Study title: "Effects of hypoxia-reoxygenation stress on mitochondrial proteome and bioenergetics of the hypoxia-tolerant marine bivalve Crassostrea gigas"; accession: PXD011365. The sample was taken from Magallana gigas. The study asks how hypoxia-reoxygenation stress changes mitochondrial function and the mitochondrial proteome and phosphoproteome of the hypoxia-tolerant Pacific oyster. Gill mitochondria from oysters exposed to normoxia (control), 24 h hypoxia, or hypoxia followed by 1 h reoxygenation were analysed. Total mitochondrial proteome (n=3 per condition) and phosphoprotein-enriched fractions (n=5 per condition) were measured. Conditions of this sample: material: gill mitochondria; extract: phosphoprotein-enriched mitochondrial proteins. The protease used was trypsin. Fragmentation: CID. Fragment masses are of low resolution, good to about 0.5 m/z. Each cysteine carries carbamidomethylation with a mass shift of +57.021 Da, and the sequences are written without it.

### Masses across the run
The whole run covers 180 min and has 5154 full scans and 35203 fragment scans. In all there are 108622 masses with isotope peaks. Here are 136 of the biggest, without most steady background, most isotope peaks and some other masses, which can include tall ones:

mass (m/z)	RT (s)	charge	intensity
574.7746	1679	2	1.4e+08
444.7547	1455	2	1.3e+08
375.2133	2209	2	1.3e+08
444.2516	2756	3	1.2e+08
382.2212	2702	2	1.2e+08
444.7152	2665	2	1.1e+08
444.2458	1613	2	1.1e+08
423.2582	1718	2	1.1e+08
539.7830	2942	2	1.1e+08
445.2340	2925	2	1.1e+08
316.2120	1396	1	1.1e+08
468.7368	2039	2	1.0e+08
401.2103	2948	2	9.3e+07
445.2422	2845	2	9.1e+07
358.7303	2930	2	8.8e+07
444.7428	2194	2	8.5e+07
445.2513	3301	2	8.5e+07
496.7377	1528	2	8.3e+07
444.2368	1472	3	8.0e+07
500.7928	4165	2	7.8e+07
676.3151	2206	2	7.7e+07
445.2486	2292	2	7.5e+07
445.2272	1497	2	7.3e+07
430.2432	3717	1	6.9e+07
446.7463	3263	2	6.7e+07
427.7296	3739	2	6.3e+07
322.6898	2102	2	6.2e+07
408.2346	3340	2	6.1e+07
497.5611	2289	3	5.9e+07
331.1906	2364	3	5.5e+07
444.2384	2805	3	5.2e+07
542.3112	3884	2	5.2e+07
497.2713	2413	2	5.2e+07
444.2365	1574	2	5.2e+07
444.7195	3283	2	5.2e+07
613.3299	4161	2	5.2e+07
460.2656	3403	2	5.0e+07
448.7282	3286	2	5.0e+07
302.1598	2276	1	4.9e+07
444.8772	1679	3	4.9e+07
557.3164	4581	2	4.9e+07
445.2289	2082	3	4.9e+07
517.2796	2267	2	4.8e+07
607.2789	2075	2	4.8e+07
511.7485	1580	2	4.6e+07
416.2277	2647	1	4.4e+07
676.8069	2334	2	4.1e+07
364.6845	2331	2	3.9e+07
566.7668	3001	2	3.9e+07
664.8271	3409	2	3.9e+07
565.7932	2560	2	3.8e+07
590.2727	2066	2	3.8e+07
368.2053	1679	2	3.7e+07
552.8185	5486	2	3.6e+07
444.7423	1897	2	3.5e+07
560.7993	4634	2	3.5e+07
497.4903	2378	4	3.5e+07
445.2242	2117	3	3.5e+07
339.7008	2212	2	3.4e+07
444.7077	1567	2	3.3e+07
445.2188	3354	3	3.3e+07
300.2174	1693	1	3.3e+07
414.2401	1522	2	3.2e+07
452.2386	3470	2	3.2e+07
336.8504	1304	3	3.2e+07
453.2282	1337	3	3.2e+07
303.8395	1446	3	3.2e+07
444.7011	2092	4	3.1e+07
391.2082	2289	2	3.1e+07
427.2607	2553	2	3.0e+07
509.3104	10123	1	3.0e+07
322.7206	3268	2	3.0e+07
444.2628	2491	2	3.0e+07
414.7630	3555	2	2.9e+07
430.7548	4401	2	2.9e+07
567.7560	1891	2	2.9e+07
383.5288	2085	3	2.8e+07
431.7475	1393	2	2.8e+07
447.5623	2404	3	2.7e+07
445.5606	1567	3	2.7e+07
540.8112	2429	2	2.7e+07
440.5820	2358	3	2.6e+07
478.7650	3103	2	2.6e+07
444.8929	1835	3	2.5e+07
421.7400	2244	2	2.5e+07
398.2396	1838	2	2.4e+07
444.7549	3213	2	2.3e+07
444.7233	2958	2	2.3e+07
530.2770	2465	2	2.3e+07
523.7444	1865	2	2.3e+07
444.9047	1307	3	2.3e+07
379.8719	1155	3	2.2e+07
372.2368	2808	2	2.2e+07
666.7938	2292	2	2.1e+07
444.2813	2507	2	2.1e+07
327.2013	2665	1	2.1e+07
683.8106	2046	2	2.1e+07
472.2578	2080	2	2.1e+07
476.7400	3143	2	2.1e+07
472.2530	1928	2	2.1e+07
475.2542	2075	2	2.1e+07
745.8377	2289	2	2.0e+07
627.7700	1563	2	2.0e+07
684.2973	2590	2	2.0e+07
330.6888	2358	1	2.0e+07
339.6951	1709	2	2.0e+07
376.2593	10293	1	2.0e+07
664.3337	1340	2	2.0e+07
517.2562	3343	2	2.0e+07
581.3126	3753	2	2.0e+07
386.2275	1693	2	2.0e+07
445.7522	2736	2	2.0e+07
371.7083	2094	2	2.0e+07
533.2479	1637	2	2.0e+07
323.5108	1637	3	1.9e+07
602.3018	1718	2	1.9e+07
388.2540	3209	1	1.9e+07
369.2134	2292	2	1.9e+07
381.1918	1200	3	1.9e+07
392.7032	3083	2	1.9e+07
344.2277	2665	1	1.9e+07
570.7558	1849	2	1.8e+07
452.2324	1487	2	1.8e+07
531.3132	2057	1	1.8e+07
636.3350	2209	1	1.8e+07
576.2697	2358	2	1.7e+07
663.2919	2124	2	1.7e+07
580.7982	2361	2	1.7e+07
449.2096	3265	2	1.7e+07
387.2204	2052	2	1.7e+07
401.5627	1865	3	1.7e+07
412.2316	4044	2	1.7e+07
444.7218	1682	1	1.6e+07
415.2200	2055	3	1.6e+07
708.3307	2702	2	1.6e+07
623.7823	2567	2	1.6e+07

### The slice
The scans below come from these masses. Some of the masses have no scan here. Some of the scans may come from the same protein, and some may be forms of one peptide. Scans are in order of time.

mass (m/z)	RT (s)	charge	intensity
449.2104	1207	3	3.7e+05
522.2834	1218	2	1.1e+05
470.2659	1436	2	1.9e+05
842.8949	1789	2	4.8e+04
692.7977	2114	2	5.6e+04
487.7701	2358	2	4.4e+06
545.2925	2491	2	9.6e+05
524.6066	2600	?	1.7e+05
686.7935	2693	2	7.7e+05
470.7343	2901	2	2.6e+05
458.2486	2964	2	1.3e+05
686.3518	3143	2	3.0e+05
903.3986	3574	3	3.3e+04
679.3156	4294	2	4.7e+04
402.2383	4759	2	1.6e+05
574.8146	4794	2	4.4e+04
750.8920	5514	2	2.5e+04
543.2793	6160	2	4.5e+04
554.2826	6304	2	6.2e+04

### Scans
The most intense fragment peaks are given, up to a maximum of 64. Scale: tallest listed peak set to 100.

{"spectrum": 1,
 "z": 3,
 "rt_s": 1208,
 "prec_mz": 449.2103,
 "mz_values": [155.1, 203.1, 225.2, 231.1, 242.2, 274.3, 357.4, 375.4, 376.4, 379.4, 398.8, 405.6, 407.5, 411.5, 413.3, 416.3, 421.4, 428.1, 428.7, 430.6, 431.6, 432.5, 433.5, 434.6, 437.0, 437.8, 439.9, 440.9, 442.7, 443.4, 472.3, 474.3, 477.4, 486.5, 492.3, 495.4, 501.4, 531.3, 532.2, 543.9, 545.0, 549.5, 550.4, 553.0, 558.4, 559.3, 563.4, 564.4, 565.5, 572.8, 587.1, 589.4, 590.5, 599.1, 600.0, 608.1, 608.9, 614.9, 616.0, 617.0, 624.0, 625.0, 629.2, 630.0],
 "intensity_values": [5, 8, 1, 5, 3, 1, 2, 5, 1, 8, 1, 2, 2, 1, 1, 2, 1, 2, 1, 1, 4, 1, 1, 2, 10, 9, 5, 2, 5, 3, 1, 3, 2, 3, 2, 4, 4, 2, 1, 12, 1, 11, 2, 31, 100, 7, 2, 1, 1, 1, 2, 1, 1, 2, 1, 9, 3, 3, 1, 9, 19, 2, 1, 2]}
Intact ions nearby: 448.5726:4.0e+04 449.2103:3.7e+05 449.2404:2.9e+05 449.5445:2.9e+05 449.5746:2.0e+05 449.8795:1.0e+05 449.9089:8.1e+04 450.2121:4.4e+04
Shortlist:
1. VMNEDGHTSSIR (99%)
Identified fragments:
- b2, 231.1
- y3, 375.4
- y3 isotope, 376.4
- y7 2+, 379.4
- y8 2+, 437.0
- b4, 474.3
- b9 2+, 486.5
- y9 2+, 501.4
- y10-H2O 2+, 549.5
- y10 2+, 558.4
- y5, 563.4
- y11 2+, 624.0

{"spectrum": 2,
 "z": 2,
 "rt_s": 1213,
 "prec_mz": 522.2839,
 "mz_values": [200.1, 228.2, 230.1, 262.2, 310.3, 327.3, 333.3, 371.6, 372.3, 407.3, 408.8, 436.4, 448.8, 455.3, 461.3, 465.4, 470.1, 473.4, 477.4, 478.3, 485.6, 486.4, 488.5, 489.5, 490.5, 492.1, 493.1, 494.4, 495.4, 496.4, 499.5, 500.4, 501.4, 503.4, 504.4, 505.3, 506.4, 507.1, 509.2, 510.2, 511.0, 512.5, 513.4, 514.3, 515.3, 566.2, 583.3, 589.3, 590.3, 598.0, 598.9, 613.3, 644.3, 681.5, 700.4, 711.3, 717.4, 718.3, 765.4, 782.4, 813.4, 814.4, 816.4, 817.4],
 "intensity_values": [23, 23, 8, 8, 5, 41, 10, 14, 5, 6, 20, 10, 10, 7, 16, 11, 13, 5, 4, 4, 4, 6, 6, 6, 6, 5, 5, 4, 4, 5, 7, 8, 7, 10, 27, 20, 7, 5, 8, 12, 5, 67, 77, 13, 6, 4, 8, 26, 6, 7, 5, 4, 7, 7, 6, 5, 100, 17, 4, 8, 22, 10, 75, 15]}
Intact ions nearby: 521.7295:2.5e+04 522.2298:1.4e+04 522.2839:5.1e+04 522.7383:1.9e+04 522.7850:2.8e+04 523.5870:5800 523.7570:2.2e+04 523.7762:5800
Shortlist:
1. NLVQQQASR (99%)
Identified fragments:
- a2, 200.1
- b2, 228.2
- y2, 262.2
- b3-NH3, 310.3
- b3, 327.3
- y3, 333.3
- y7 2+, 408.8
- b4, 455.3
- y4, 461.3
- y8 2+, 465.4
- p-H2O 2+, 513.4
- b5, 583.3
- y5, 589.3
- y5 isotope, 590.3
- y6-NH3, 700.4
- b6, 711.3
- y6, 717.4
- y6 isotope, 718.3
- b7-NH3, 765.4
- b7, 782.4
- y7, 816.4
- y7 isotope, 817.4

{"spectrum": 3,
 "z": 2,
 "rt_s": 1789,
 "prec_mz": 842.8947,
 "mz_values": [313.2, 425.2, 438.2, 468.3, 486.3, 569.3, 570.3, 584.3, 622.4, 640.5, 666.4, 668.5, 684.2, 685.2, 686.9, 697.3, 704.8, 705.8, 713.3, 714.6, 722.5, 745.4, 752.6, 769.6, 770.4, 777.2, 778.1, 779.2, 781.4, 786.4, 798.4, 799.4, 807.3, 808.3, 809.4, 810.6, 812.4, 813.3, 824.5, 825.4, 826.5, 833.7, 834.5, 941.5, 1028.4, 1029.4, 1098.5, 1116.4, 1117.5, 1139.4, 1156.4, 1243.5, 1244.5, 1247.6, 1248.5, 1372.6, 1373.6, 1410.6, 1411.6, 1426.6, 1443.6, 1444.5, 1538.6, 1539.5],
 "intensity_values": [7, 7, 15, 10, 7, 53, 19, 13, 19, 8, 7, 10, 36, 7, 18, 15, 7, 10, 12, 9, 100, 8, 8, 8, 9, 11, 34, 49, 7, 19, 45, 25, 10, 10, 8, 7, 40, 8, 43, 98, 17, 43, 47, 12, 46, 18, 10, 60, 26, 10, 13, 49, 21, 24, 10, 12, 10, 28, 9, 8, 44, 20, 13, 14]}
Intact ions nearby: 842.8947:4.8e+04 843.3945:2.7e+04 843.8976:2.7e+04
Shortlist:
1. LQAESQSEKDMYQK (99%)
Identified fragments:
- b3, 313.2
- b4-NH3, 425.2
- y3, 438.2
- y4, 569.3
- y4 isotope, 570.3
- y10 2+, 622.4
- y5-H2O, 666.4
- y5, 684.2
- y5 isotope, 685.2
- y11 2+, 686.9
- b12 2+, 705.8
- y12-H2O 2+, 713.3
- y12 2+, 722.5
- y13 2+, 786.4
- y6, 812.4
- y6 isotope, 813.3
- p-H2O 2+, 833.7
- y7, 941.5
- y8, 1028.4
- y8 isotope, 1029.4
- b10-H2O, 1098.5
- b10, 1116.4
- b10 isotope, 1117.5
- y9-NH3, 1139.4
- y9, 1156.4
- y10, 1243.5
- y10 isotope, 1244.5
- b11, 1247.6
- b11 isotope, 1248.5
- y11, 1372.6
- y11 isotope, 1373.6
- b12, 1410.6
- b12 isotope, 1411.6
- y12-NH3, 1426.6
- y12, 1443.6
- y12 isotope, 1444.5
- b13, 1538.6
- b13 isotope, 1539.5

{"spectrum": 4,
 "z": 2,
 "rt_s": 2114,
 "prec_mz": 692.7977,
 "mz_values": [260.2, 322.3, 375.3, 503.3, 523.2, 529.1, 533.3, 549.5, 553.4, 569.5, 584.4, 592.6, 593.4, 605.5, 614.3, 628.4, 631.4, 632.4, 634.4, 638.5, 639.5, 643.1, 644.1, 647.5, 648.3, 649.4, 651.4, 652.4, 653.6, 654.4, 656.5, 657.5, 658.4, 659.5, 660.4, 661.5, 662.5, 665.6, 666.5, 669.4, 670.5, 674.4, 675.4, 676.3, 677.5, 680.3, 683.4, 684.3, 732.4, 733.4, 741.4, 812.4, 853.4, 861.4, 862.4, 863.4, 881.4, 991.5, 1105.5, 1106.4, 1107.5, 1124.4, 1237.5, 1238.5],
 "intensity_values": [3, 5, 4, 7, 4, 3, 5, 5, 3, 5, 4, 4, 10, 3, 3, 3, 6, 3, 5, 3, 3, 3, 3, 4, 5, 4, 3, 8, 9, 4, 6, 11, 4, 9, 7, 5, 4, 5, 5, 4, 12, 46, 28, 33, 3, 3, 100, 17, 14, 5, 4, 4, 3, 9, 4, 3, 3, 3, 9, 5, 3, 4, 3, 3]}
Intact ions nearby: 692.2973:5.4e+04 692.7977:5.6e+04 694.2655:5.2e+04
Shortlist:
1. YDDEETQQDIK selected as M+1 (99%)
Identified fragments:
- y2, 260.2
- y3, 375.3
- y4, 503.3
- b4, 523.2
- y9 2+, 553.4
- y5-NH3, 614.3
- y5, 631.4
- y5 isotope, 632.4
- b5, 652.4
- p-H2O 2+, 683.4
- y6, 732.4
- y6 isotope, 733.4
- y7, 861.4
- y7 isotope, 862.4
- b7, 881.4
- b8-H2O, 991.5
- y9, 1105.5
- b9, 1124.4
- b10, 1237.5
- b10 isotope, 1238.5

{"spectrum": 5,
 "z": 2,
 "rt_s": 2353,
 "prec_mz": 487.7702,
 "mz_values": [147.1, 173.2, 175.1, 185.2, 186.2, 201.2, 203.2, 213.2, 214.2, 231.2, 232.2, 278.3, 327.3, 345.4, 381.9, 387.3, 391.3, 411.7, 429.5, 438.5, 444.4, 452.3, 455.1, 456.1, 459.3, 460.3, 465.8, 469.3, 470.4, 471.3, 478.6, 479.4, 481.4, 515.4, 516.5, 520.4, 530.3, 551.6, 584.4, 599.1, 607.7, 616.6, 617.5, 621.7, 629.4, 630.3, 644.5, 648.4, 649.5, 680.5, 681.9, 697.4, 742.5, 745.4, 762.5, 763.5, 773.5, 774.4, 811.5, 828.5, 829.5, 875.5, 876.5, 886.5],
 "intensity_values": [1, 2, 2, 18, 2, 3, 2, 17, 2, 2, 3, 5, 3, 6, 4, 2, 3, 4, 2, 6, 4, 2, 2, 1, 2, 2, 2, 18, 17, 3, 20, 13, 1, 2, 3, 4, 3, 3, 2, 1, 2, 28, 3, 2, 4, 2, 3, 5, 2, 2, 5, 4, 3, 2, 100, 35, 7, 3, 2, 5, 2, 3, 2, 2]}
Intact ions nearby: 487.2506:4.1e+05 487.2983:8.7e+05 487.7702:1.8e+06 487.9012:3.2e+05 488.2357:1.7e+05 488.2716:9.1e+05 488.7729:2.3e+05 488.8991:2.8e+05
Shortlist:
1. VINQEIMK (99%)
Identified fragments:
- a2, 185.2
- b2, 213.2
- y2, 278.3
- b3, 327.3
- y6 2+, 381.9
- y3, 391.3
- p-H2O 2+, 478.6
- y4, 520.4
- b5, 584.4
- y5, 648.4
- y5 isotope, 649.5
- b6, 697.4
- y6, 762.5
- y6 isotope, 763.5
- b7-NH3, 811.5
- b7, 828.5
- b7 isotope, 829.5
- y7, 875.5
- y7 isotope, 876.5

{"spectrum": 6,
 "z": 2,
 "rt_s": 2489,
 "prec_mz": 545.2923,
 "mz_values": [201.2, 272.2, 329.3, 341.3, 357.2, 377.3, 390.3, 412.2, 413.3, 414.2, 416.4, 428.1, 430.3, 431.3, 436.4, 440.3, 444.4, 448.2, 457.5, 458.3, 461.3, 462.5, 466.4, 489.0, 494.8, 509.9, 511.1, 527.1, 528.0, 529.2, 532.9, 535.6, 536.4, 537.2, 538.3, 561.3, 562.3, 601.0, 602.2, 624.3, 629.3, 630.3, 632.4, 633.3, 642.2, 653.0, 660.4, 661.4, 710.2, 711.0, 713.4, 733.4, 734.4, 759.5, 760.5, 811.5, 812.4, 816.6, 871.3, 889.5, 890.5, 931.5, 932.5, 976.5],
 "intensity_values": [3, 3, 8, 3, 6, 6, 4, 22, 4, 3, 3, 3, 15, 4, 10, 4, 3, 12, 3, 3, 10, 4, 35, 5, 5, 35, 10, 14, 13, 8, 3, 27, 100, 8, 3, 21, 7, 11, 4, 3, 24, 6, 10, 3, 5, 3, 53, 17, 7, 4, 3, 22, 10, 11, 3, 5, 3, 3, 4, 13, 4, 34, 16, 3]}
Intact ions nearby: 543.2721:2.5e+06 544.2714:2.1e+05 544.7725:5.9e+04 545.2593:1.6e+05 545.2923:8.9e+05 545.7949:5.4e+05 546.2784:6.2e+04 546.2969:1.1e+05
Shortlist:
1. ASN[+0.9840]GVVLATEK (98%)
Identified fragments:
- y3, 377.3
- b5-H2O, 412.2
- b5-H2O isotope, 413.3
- b5 or y4-H2O, 430.3
- y4, 448.2
- y9 2+, 466.4
- y10 2+, 509.9
- b6, 529.2
- p-H2O 2+, 536.4
- y5, 561.3
- y5 isotope, 562.3
- b7-H2O, 624.3
- y6, 660.4
- y6 isotope, 661.4
- b8, 713.4
- y7, 759.5
- y7 isotope, 760.5
- y8, 816.6
- y9, 931.5
- y9 isotope, 932.5

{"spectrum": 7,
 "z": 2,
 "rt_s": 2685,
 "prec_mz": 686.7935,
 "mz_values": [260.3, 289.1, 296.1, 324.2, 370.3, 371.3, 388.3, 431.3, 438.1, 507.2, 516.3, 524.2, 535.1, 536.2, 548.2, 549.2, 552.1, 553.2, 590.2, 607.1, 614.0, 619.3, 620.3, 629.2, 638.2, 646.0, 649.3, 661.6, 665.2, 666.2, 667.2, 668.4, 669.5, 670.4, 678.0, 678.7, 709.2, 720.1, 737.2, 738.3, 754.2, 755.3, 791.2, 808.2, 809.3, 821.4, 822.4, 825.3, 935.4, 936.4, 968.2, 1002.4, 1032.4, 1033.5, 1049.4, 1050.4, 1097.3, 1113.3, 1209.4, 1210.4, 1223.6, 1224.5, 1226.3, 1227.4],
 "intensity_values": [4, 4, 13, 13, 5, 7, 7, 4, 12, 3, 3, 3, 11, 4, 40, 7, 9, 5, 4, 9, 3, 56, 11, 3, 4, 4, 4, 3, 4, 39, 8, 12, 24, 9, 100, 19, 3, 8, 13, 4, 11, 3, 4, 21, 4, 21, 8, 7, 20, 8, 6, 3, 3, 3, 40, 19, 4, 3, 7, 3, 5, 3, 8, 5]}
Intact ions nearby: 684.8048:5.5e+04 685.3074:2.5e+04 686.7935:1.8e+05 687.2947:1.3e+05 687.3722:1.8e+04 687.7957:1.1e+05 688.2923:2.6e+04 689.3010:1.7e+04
Shortlist:
1. CYNNMAACQLK (99%)
Identified fragments:
- y2, 260.3
- a2, 296.1
- b2, 324.2
- y3-NH3, 371.3
- y3, 388.3
- b3, 438.1
- a4, 524.2
- b4-NH3, 535.1
- b4-NH3 isotope, 536.2
- y4, 548.2
- y4 isotope, 549.2
- b4, 552.1
- y10 2+, 607.1
- y5, 619.3
- y5 isotope, 620.3
- b5-H2O, 665.2
- b5-NH3, 666.2
- b5-NH3 isotope, 667.2
- p-H2O 2+, 678.0
- p-NH3 2+, 678.7
- b6-NH3, 737.2
- b6-NH3 isotope, 738.3
- b6, 754.2
- b6 isotope, 755.3
- b7-NH3, 808.2
- b7-NH3 isotope, 809.3
- y7, 821.4
- y7 isotope, 822.4
- b7, 825.3
- y8, 935.4
- y8 isotope, 936.4
- b8-NH3, 968.2
- y9-NH3, 1032.4
- y9, 1049.4
- y9 isotope, 1050.4
- b9, 1113.3
- b10-NH3, 1209.4
- b10-NH3 isotope, 1210.4
- b10, 1226.3
- b10 isotope, 1227.4

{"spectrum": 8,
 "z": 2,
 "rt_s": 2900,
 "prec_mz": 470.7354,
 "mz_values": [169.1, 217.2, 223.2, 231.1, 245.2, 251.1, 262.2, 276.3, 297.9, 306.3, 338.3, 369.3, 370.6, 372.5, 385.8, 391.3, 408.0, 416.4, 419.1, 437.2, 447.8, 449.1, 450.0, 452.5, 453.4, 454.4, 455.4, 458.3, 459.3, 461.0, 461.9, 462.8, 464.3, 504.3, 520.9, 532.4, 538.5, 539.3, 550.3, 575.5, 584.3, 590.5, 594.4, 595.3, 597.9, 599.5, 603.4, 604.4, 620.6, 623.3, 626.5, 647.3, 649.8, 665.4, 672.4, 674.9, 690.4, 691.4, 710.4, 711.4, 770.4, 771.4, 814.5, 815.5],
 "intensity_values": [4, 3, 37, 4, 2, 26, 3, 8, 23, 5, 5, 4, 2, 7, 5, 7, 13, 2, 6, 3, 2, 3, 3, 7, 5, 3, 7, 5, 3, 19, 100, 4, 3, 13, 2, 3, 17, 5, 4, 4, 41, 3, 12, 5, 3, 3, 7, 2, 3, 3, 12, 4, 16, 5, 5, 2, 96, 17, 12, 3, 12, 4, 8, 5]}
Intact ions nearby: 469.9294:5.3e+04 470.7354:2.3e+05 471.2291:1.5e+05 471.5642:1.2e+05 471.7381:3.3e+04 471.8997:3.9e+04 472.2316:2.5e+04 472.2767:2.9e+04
Shortlist:
1. SYSVLDEK (98%)
Identified fragments:
- a2, 223.2
- b2, 251.1
- y2, 276.3
- b3, 338.3
- y3, 391.3
- b4-H2O, 419.1
- b4, 437.2
- p-H2O 2+, 461.9
- y4, 504.3
- b5-H2O, 532.4
- b5, 550.3
- y5, 603.4
- y5 isotope, 604.4
- b6-H2O, 647.3
- b6, 665.4
- y6-H2O, 672.4
- y6, 690.4
- y6 isotope, 691.4

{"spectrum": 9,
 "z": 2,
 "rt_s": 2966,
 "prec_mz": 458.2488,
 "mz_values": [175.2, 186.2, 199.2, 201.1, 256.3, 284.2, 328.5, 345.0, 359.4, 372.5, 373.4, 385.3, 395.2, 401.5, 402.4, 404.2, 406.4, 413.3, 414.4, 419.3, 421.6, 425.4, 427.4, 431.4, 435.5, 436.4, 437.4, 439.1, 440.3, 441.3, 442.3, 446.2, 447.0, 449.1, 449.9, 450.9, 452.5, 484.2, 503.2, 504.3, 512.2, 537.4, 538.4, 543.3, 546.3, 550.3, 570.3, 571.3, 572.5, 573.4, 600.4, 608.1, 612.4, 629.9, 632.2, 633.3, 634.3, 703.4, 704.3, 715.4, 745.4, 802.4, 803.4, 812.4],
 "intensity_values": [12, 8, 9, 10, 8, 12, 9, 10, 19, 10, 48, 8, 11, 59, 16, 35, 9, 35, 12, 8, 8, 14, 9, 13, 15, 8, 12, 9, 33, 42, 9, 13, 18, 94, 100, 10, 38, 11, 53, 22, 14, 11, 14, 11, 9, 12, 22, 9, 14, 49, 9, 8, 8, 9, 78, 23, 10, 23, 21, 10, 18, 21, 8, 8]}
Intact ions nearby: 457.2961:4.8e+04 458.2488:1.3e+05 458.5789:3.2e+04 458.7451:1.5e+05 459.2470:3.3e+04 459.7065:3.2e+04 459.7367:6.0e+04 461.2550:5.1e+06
Shortlist:
1. LGIEVNDR (99%)
Identified fragments:
- y1, 175.2
- a3, 256.3
- b3, 284.2
- y6 2+, 373.4
- b4-H2O, 395.2
- y3, 404.2
- b4, 413.3
- b4 isotope, 414.4
- p-H2O 2+, 449.1
- y4, 503.2
- y4 isotope, 504.3
- b5, 512.2
- y5, 632.2
- y5 isotope, 633.3
- y6, 745.4
- y7, 802.4
- y7 isotope, 803.4

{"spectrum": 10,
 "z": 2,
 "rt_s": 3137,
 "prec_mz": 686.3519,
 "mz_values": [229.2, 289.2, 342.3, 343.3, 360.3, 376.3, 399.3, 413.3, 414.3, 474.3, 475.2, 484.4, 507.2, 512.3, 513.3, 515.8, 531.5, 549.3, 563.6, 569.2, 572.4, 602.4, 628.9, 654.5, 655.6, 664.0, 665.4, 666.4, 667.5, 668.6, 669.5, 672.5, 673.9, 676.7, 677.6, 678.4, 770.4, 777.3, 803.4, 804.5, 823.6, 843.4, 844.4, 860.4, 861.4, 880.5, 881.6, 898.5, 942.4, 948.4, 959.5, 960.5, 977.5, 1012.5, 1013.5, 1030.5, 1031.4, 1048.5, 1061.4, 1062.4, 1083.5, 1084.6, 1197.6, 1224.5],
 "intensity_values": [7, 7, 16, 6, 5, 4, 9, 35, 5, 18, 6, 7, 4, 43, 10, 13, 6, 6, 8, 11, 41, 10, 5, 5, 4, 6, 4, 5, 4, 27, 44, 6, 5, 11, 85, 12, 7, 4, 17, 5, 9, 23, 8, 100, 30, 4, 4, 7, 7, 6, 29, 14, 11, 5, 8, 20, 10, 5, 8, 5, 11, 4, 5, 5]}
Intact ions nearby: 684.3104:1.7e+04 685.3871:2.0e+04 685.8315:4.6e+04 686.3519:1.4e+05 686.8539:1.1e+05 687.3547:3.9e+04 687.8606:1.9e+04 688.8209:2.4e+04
Shortlist:
1. DIIAVGNSQNANR (99%)
Identified fragments:
- b2, 229.2
- y2, 289.2
- b3, 342.3
- y3, 360.3
- b4, 413.3
- b4 isotope, 414.3
- y4, 474.3
- y4 isotope, 475.2
- a5, 484.4
- b5, 512.3
- b5 isotope, 513.3
- y10 2+, 515.8
- b6, 569.2
- y11 2+, 572.4
- y5, 602.4
- y12 2+, 628.9
- b7-H2O, 665.4
- b7-NH3, 666.4
- p-H2O 2+, 677.6
- b8, 770.4
- y7, 803.4
- y7 isotope, 804.5
- y8-NH3, 843.4
- y8-NH3 isotope, 844.4
- y8, 860.4
- y8 isotope, 861.4
- b9-H2O, 880.5
- b9, 898.5
- y9-NH3, 942.4
- y9, 959.5
- y9 isotope, 960.5
- y10-NH3, 1013.5
- y10, 1030.5
- y10 isotope, 1031.4
- b11, 1083.5
- b11 isotope, 1084.6
- b12, 1197.6

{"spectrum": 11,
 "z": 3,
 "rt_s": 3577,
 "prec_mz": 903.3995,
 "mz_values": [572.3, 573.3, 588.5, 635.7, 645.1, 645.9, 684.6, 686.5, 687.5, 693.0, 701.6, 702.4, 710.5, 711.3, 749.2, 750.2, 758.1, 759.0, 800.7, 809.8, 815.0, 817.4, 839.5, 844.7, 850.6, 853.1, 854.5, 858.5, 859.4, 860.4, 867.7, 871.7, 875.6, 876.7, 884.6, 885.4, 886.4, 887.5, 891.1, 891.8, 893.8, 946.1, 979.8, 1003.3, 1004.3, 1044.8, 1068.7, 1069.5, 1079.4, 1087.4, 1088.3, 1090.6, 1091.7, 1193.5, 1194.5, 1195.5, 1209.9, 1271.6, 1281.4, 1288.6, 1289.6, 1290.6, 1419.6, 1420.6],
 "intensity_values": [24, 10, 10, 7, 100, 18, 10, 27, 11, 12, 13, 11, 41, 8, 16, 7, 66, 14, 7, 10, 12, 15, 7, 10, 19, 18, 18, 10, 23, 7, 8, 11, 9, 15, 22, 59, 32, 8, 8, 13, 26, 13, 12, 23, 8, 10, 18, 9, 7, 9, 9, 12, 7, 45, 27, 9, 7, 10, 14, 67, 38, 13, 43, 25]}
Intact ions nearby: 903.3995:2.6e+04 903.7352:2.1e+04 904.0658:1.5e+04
Shortlist:
1. SAMDESENKSNPEPTSVSMNPDNVK selected as M+1 (98%)
Identified fragments:
- y5, 572.3
- y5 isotope, 573.3
- y12-H2O 2+, 635.7
- y12 2+, 645.1
- y6, 686.5
- y6 isotope, 687.5
- b13 2+, 710.5
- y14 2+, 758.1
- y15 2+, 815.0
- y7, 817.4
- b16 2+, 853.1
- y16 2+, 858.5
- b18 2+, 946.1
- y18 2+, 979.8
- b20 2+, 1068.7
- b10, 1079.4
- y20 2+, 1087.4
- y10, 1090.6
- y10 isotope, 1091.7
- b11, 1193.5
- b11 isotope, 1194.5
- y22 2+, 1209.9
- b24 2+, 1281.4
- y12, 1288.6
- y12 isotope, 1289.6
- b13, 1419.6
- b13 isotope, 1420.6

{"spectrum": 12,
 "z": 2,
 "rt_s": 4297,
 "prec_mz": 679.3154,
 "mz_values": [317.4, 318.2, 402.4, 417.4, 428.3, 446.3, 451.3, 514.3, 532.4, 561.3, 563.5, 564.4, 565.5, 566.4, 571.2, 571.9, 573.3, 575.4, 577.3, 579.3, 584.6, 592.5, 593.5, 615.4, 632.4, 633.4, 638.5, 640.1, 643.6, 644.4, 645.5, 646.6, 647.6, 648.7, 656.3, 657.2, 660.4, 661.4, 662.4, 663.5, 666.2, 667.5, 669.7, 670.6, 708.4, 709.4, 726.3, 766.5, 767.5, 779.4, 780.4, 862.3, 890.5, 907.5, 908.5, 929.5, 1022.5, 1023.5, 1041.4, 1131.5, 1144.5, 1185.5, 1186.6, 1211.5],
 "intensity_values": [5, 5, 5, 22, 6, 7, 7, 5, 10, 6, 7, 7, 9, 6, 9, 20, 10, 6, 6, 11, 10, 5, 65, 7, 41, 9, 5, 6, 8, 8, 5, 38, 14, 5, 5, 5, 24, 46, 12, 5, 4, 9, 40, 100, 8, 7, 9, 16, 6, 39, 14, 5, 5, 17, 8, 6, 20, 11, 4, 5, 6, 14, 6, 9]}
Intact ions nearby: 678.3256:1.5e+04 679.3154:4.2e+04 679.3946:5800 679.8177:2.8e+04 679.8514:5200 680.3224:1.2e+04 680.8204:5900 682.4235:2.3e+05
Shortlist:
1. ATYDQFGEEGLK (99%)
Identified fragments:
- y3, 317.4
- y4-H2O, 428.3
- y4, 446.3
- b4, 451.3
- b5-H2O, 561.3
- y5, 575.4
- b5, 579.3
- y10 2+, 593.5
- y6-NH3, 615.4
- y6, 632.4
- y6 isotope, 633.4
- p-H2O 2+, 670.6
- b6-H2O, 708.4
- b6, 726.3
- y7, 779.4
- y7 isotope, 780.4
- y8-NH3, 890.5
- y8, 907.5
- y8 isotope, 908.5
- y9, 1022.5
- y9 isotope, 1023.5
- b9, 1041.4
- y10, 1185.5
- y10 isotope, 1186.6
- b11, 1211.5

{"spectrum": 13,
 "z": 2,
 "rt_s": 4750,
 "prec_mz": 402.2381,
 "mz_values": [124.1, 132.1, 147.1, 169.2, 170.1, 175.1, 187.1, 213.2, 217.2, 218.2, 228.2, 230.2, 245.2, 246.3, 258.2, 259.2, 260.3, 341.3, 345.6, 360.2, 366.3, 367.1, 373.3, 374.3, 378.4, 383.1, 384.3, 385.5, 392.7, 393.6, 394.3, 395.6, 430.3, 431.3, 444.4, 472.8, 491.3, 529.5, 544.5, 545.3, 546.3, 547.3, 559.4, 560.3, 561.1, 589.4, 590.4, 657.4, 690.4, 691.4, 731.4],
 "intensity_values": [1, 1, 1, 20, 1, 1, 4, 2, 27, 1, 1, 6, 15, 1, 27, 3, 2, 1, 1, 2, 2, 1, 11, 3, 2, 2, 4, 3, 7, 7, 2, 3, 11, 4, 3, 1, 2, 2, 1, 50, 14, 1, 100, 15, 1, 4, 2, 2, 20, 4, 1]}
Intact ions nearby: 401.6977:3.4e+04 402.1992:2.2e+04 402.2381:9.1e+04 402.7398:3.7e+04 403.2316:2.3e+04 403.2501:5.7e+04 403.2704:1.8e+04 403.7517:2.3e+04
Shortlist:
1. LMDALLK (99%)
Identified fragments:
- a2, 217.2
- b2, 245.2
- b3, 360.2
- y3, 373.3
- y3 isotope, 374.3
- y4, 444.4
- y5, 559.4
- y5 isotope, 560.3
- b6, 657.4
- y6, 690.4
- y6 isotope, 691.4

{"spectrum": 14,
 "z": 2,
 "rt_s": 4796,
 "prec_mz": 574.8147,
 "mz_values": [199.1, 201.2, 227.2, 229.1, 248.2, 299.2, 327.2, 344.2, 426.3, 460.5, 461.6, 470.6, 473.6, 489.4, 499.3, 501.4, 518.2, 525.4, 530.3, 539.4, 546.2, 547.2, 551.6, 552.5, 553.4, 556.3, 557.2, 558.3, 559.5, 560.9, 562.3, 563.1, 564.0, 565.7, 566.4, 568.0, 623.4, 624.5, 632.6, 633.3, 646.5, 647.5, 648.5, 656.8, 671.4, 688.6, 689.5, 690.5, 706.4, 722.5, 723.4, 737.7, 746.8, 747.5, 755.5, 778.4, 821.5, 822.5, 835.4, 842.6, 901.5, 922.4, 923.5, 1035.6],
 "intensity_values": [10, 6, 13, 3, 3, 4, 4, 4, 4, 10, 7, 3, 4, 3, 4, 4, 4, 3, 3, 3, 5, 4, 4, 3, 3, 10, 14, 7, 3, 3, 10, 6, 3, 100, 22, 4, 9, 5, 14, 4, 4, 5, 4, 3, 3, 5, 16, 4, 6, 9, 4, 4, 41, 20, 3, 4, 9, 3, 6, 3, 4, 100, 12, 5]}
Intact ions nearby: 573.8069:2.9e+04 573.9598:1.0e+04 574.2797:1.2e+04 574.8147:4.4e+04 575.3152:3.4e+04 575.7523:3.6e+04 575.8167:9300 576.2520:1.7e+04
Shortlist:
1. LISDMELVTK (99%)
Identified fragments:
- a2, 199.1
- b2, 227.2
- y2, 248.2
- y4, 460.5
- p-H2O 2+, 565.7
- b6-H2O, 671.4
- y7, 835.4
- b8, 901.5
- y8, 922.4
- y8 isotope, 923.5
- y9, 1035.6

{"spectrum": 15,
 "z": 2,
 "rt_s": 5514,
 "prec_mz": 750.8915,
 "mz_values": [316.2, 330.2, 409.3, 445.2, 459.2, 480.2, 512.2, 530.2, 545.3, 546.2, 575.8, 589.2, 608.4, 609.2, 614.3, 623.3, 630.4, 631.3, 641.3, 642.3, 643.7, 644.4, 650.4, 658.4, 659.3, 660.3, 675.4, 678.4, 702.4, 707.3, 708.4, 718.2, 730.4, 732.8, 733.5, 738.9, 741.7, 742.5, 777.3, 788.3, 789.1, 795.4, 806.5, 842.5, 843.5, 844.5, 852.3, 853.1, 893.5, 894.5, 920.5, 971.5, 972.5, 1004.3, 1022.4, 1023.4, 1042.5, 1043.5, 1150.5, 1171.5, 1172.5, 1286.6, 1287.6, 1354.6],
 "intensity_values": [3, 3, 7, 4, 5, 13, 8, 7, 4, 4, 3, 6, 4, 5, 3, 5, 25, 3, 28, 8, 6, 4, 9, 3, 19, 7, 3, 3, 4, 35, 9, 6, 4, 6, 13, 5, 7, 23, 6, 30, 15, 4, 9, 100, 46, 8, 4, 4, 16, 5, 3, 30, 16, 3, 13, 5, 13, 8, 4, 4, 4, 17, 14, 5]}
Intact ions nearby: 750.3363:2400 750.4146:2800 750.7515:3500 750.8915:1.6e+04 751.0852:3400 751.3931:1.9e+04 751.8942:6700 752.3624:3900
Shortlist:
1. TIDEAEPSLLEGVK (99%)
Identified fragments:
- b3, 330.2
- b4, 459.2
- b5-H2O, 512.2
- b5, 530.2
- y5, 545.3
- b6-H2O or y6-NH3, 641.3
- y6, 658.4
- b6, 659.3
- b6 isotope, 660.3
- y8, 842.5
- y8 isotope, 843.5
- y9, 971.5
- y9 isotope, 972.5
- y10, 1042.5
- y10 isotope, 1043.5
- y11, 1171.5
- y12, 1286.6
- y12 isotope, 1287.6
- b13, 1354.6

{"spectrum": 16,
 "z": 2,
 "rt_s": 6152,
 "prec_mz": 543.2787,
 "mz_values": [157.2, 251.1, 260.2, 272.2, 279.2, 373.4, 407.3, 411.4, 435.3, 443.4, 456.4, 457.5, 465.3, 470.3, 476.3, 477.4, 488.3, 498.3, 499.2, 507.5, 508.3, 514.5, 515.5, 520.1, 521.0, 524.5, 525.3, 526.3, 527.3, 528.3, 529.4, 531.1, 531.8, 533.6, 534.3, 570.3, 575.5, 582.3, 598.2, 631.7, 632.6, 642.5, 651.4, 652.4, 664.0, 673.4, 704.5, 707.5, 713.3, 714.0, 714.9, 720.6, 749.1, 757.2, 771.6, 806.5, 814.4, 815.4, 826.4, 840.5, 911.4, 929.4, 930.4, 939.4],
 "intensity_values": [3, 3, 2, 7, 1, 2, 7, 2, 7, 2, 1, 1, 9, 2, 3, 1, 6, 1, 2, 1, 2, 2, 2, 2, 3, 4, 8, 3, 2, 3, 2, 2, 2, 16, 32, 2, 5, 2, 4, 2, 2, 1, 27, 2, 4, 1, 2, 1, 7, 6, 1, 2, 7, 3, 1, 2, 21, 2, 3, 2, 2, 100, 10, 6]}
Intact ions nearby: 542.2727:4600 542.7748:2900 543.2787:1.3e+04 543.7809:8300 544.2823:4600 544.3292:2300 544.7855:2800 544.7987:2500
Shortlist:
1. GVDYYDILK (99%)
Identified fragments:
- b2, 157.2
- y2, 260.2
- b3, 272.2
- y3, 373.4
- b4, 435.3
- y7 2+, 465.3
- y4, 488.3
- p-H2O 2+, 534.3
- b5, 598.2
- y5, 651.4
- y5 isotope, 652.4
- b6, 713.3
- y6, 814.4
- y6 isotope, 815.4
- b7, 826.4
- y7, 929.4
- y7 isotope, 930.4
- b8, 939.4

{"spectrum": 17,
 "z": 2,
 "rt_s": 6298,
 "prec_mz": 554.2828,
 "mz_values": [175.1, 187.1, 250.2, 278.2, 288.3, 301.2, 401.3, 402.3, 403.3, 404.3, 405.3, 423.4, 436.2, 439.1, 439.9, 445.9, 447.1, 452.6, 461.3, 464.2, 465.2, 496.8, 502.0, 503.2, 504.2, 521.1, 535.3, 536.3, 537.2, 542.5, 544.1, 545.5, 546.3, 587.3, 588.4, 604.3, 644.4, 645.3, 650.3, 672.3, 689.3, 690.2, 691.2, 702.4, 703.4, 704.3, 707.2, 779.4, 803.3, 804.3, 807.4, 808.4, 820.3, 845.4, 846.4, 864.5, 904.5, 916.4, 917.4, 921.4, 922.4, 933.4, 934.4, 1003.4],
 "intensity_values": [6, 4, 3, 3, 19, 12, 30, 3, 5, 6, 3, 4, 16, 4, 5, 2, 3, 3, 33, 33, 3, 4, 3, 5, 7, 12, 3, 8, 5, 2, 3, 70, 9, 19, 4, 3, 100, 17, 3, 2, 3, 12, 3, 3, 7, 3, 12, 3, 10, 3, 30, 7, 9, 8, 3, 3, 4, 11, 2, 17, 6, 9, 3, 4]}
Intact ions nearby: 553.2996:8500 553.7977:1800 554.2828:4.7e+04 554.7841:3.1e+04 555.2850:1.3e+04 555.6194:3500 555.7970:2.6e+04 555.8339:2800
Shortlist:
1. DANYGWIIR (99%)
Identified fragments:
- y1, 175.1
- b2, 187.1
- y2, 288.3
- b3, 301.2
- y3, 401.3
- y3 isotope, 402.3
- y6 2+, 404.3
- a4, 436.2
- b4-NH3, 447.1
- y7 2+, 461.3
- b4, 464.2
- b4 isotope, 465.2
- y8 2+, 496.8
- b5-H2O, 503.2
- b5-NH3, 504.2
- b5, 521.1
- p-H2O 2+, 545.5
- y4, 587.3
- y4 isotope, 588.4
- y5, 644.4
- y5 isotope, 645.3
- b6-H2O, 689.3
- b6-NH3, 690.2
- b6-NH3 isotope, 691.2
- b6, 707.2
- b7-NH3, 803.3
- b7-NH3 isotope, 804.3
- y6, 807.4
- y6 isotope, 808.4
- b7, 820.3
- y7-NH3, 904.5
- b8-NH3, 916.4
- b8-NH3 isotope, 917.4
- y7, 921.4
- y7 isotope, 922.4
- b8, 933.4
- b8 isotope, 934.4

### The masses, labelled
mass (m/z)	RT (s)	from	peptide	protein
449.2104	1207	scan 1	VMNEDGHTSSIR	DnaJ homolog subfamily B member 13 (K1QF03)
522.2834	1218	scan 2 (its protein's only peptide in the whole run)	NLVQQQASR	E3 ubiquitin-protein ligase NRDP1 (A0A8W8LHQ6) (rests on one peptide)
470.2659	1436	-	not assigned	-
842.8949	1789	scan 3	LQAESQSEKDMYQK	peptidylprolyl isomerase (A0A8W8I0U9)
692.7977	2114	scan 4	YDDEETQQDIK selected as M+1	Enolase-phosphatase E1 (K1PQI4)
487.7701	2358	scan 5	VINQEIMK	peptidylprolyl isomerase (A0A8W8I0U9)
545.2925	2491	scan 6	ASN[+0.9840]GVVLATEK	Proteasome subunit alpha type (K1QMD8)
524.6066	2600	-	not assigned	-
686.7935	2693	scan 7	CYNNMAACQLK	peptidylprolyl isomerase (A0A8W8I0U9)
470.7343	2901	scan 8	SYSVLDEK	Dimethylargininase (A0A8W8LID0)
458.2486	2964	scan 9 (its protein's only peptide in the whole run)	LGIEVNDR	NadR/Ttd14 AAA domain-containing protein (K1QHJ3) (rests on one peptide)
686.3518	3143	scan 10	DIIAVGNSQNANR	Dimethylargininase (A0A8W8LID0)
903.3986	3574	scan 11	SAMDESENKSNPEPTSVSMNPDNVK selected as M+1	a variant or close relative of peptidylprolyl isomerase (A0A8W8I0U9)
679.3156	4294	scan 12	ATYDQFGEEGLK	DnaJ homolog subfamily B member 13 (K1QF03)
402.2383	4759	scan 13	LMDALLK	Ras GTPase-activating-like protein IQGAP1 (A0A8W8HS48)
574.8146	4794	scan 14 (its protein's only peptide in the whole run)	LISDMELVTK	Alkaline phosphatase (K1Q804) (rests on one peptide)
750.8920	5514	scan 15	TIDEAEPSLLEGVK	Enolase-phosphatase E1 (K1PQI4)
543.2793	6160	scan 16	GVDYYDILK	DnaJ homolog subfamily B member 13 (K1QF03)
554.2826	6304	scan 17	DANYGWIIR	CYTB

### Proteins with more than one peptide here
- Scans 1, 12 and 16: 3 peptides of DnaJ homolog subfamily B member 13 (CGI_10006977, K1QF03, Magallana gigas). These scans cover residues 2-10, 63-74 and 166-177 of its 317 residues.
- Scans 3, 5, 7 and 11: 4 peptides of peptidylprolyl isomerase (A0A8W8I0U9, Magallana gigas) or of its close relatives.
- Scans 4 and 15: 2 peptides of Enolase-phosphatase E1 (CGI_10004564, K1PQI4, Magallana gigas). These scans cover residues 8-21 and 57-67 of its 310 residues.
- Scans 8 and 10: 2 peptides of Dimethylargininase (A0A8W8LID0, Magallana gigas). These scans cover residues 182-194 and 239-246 of its 300 residues.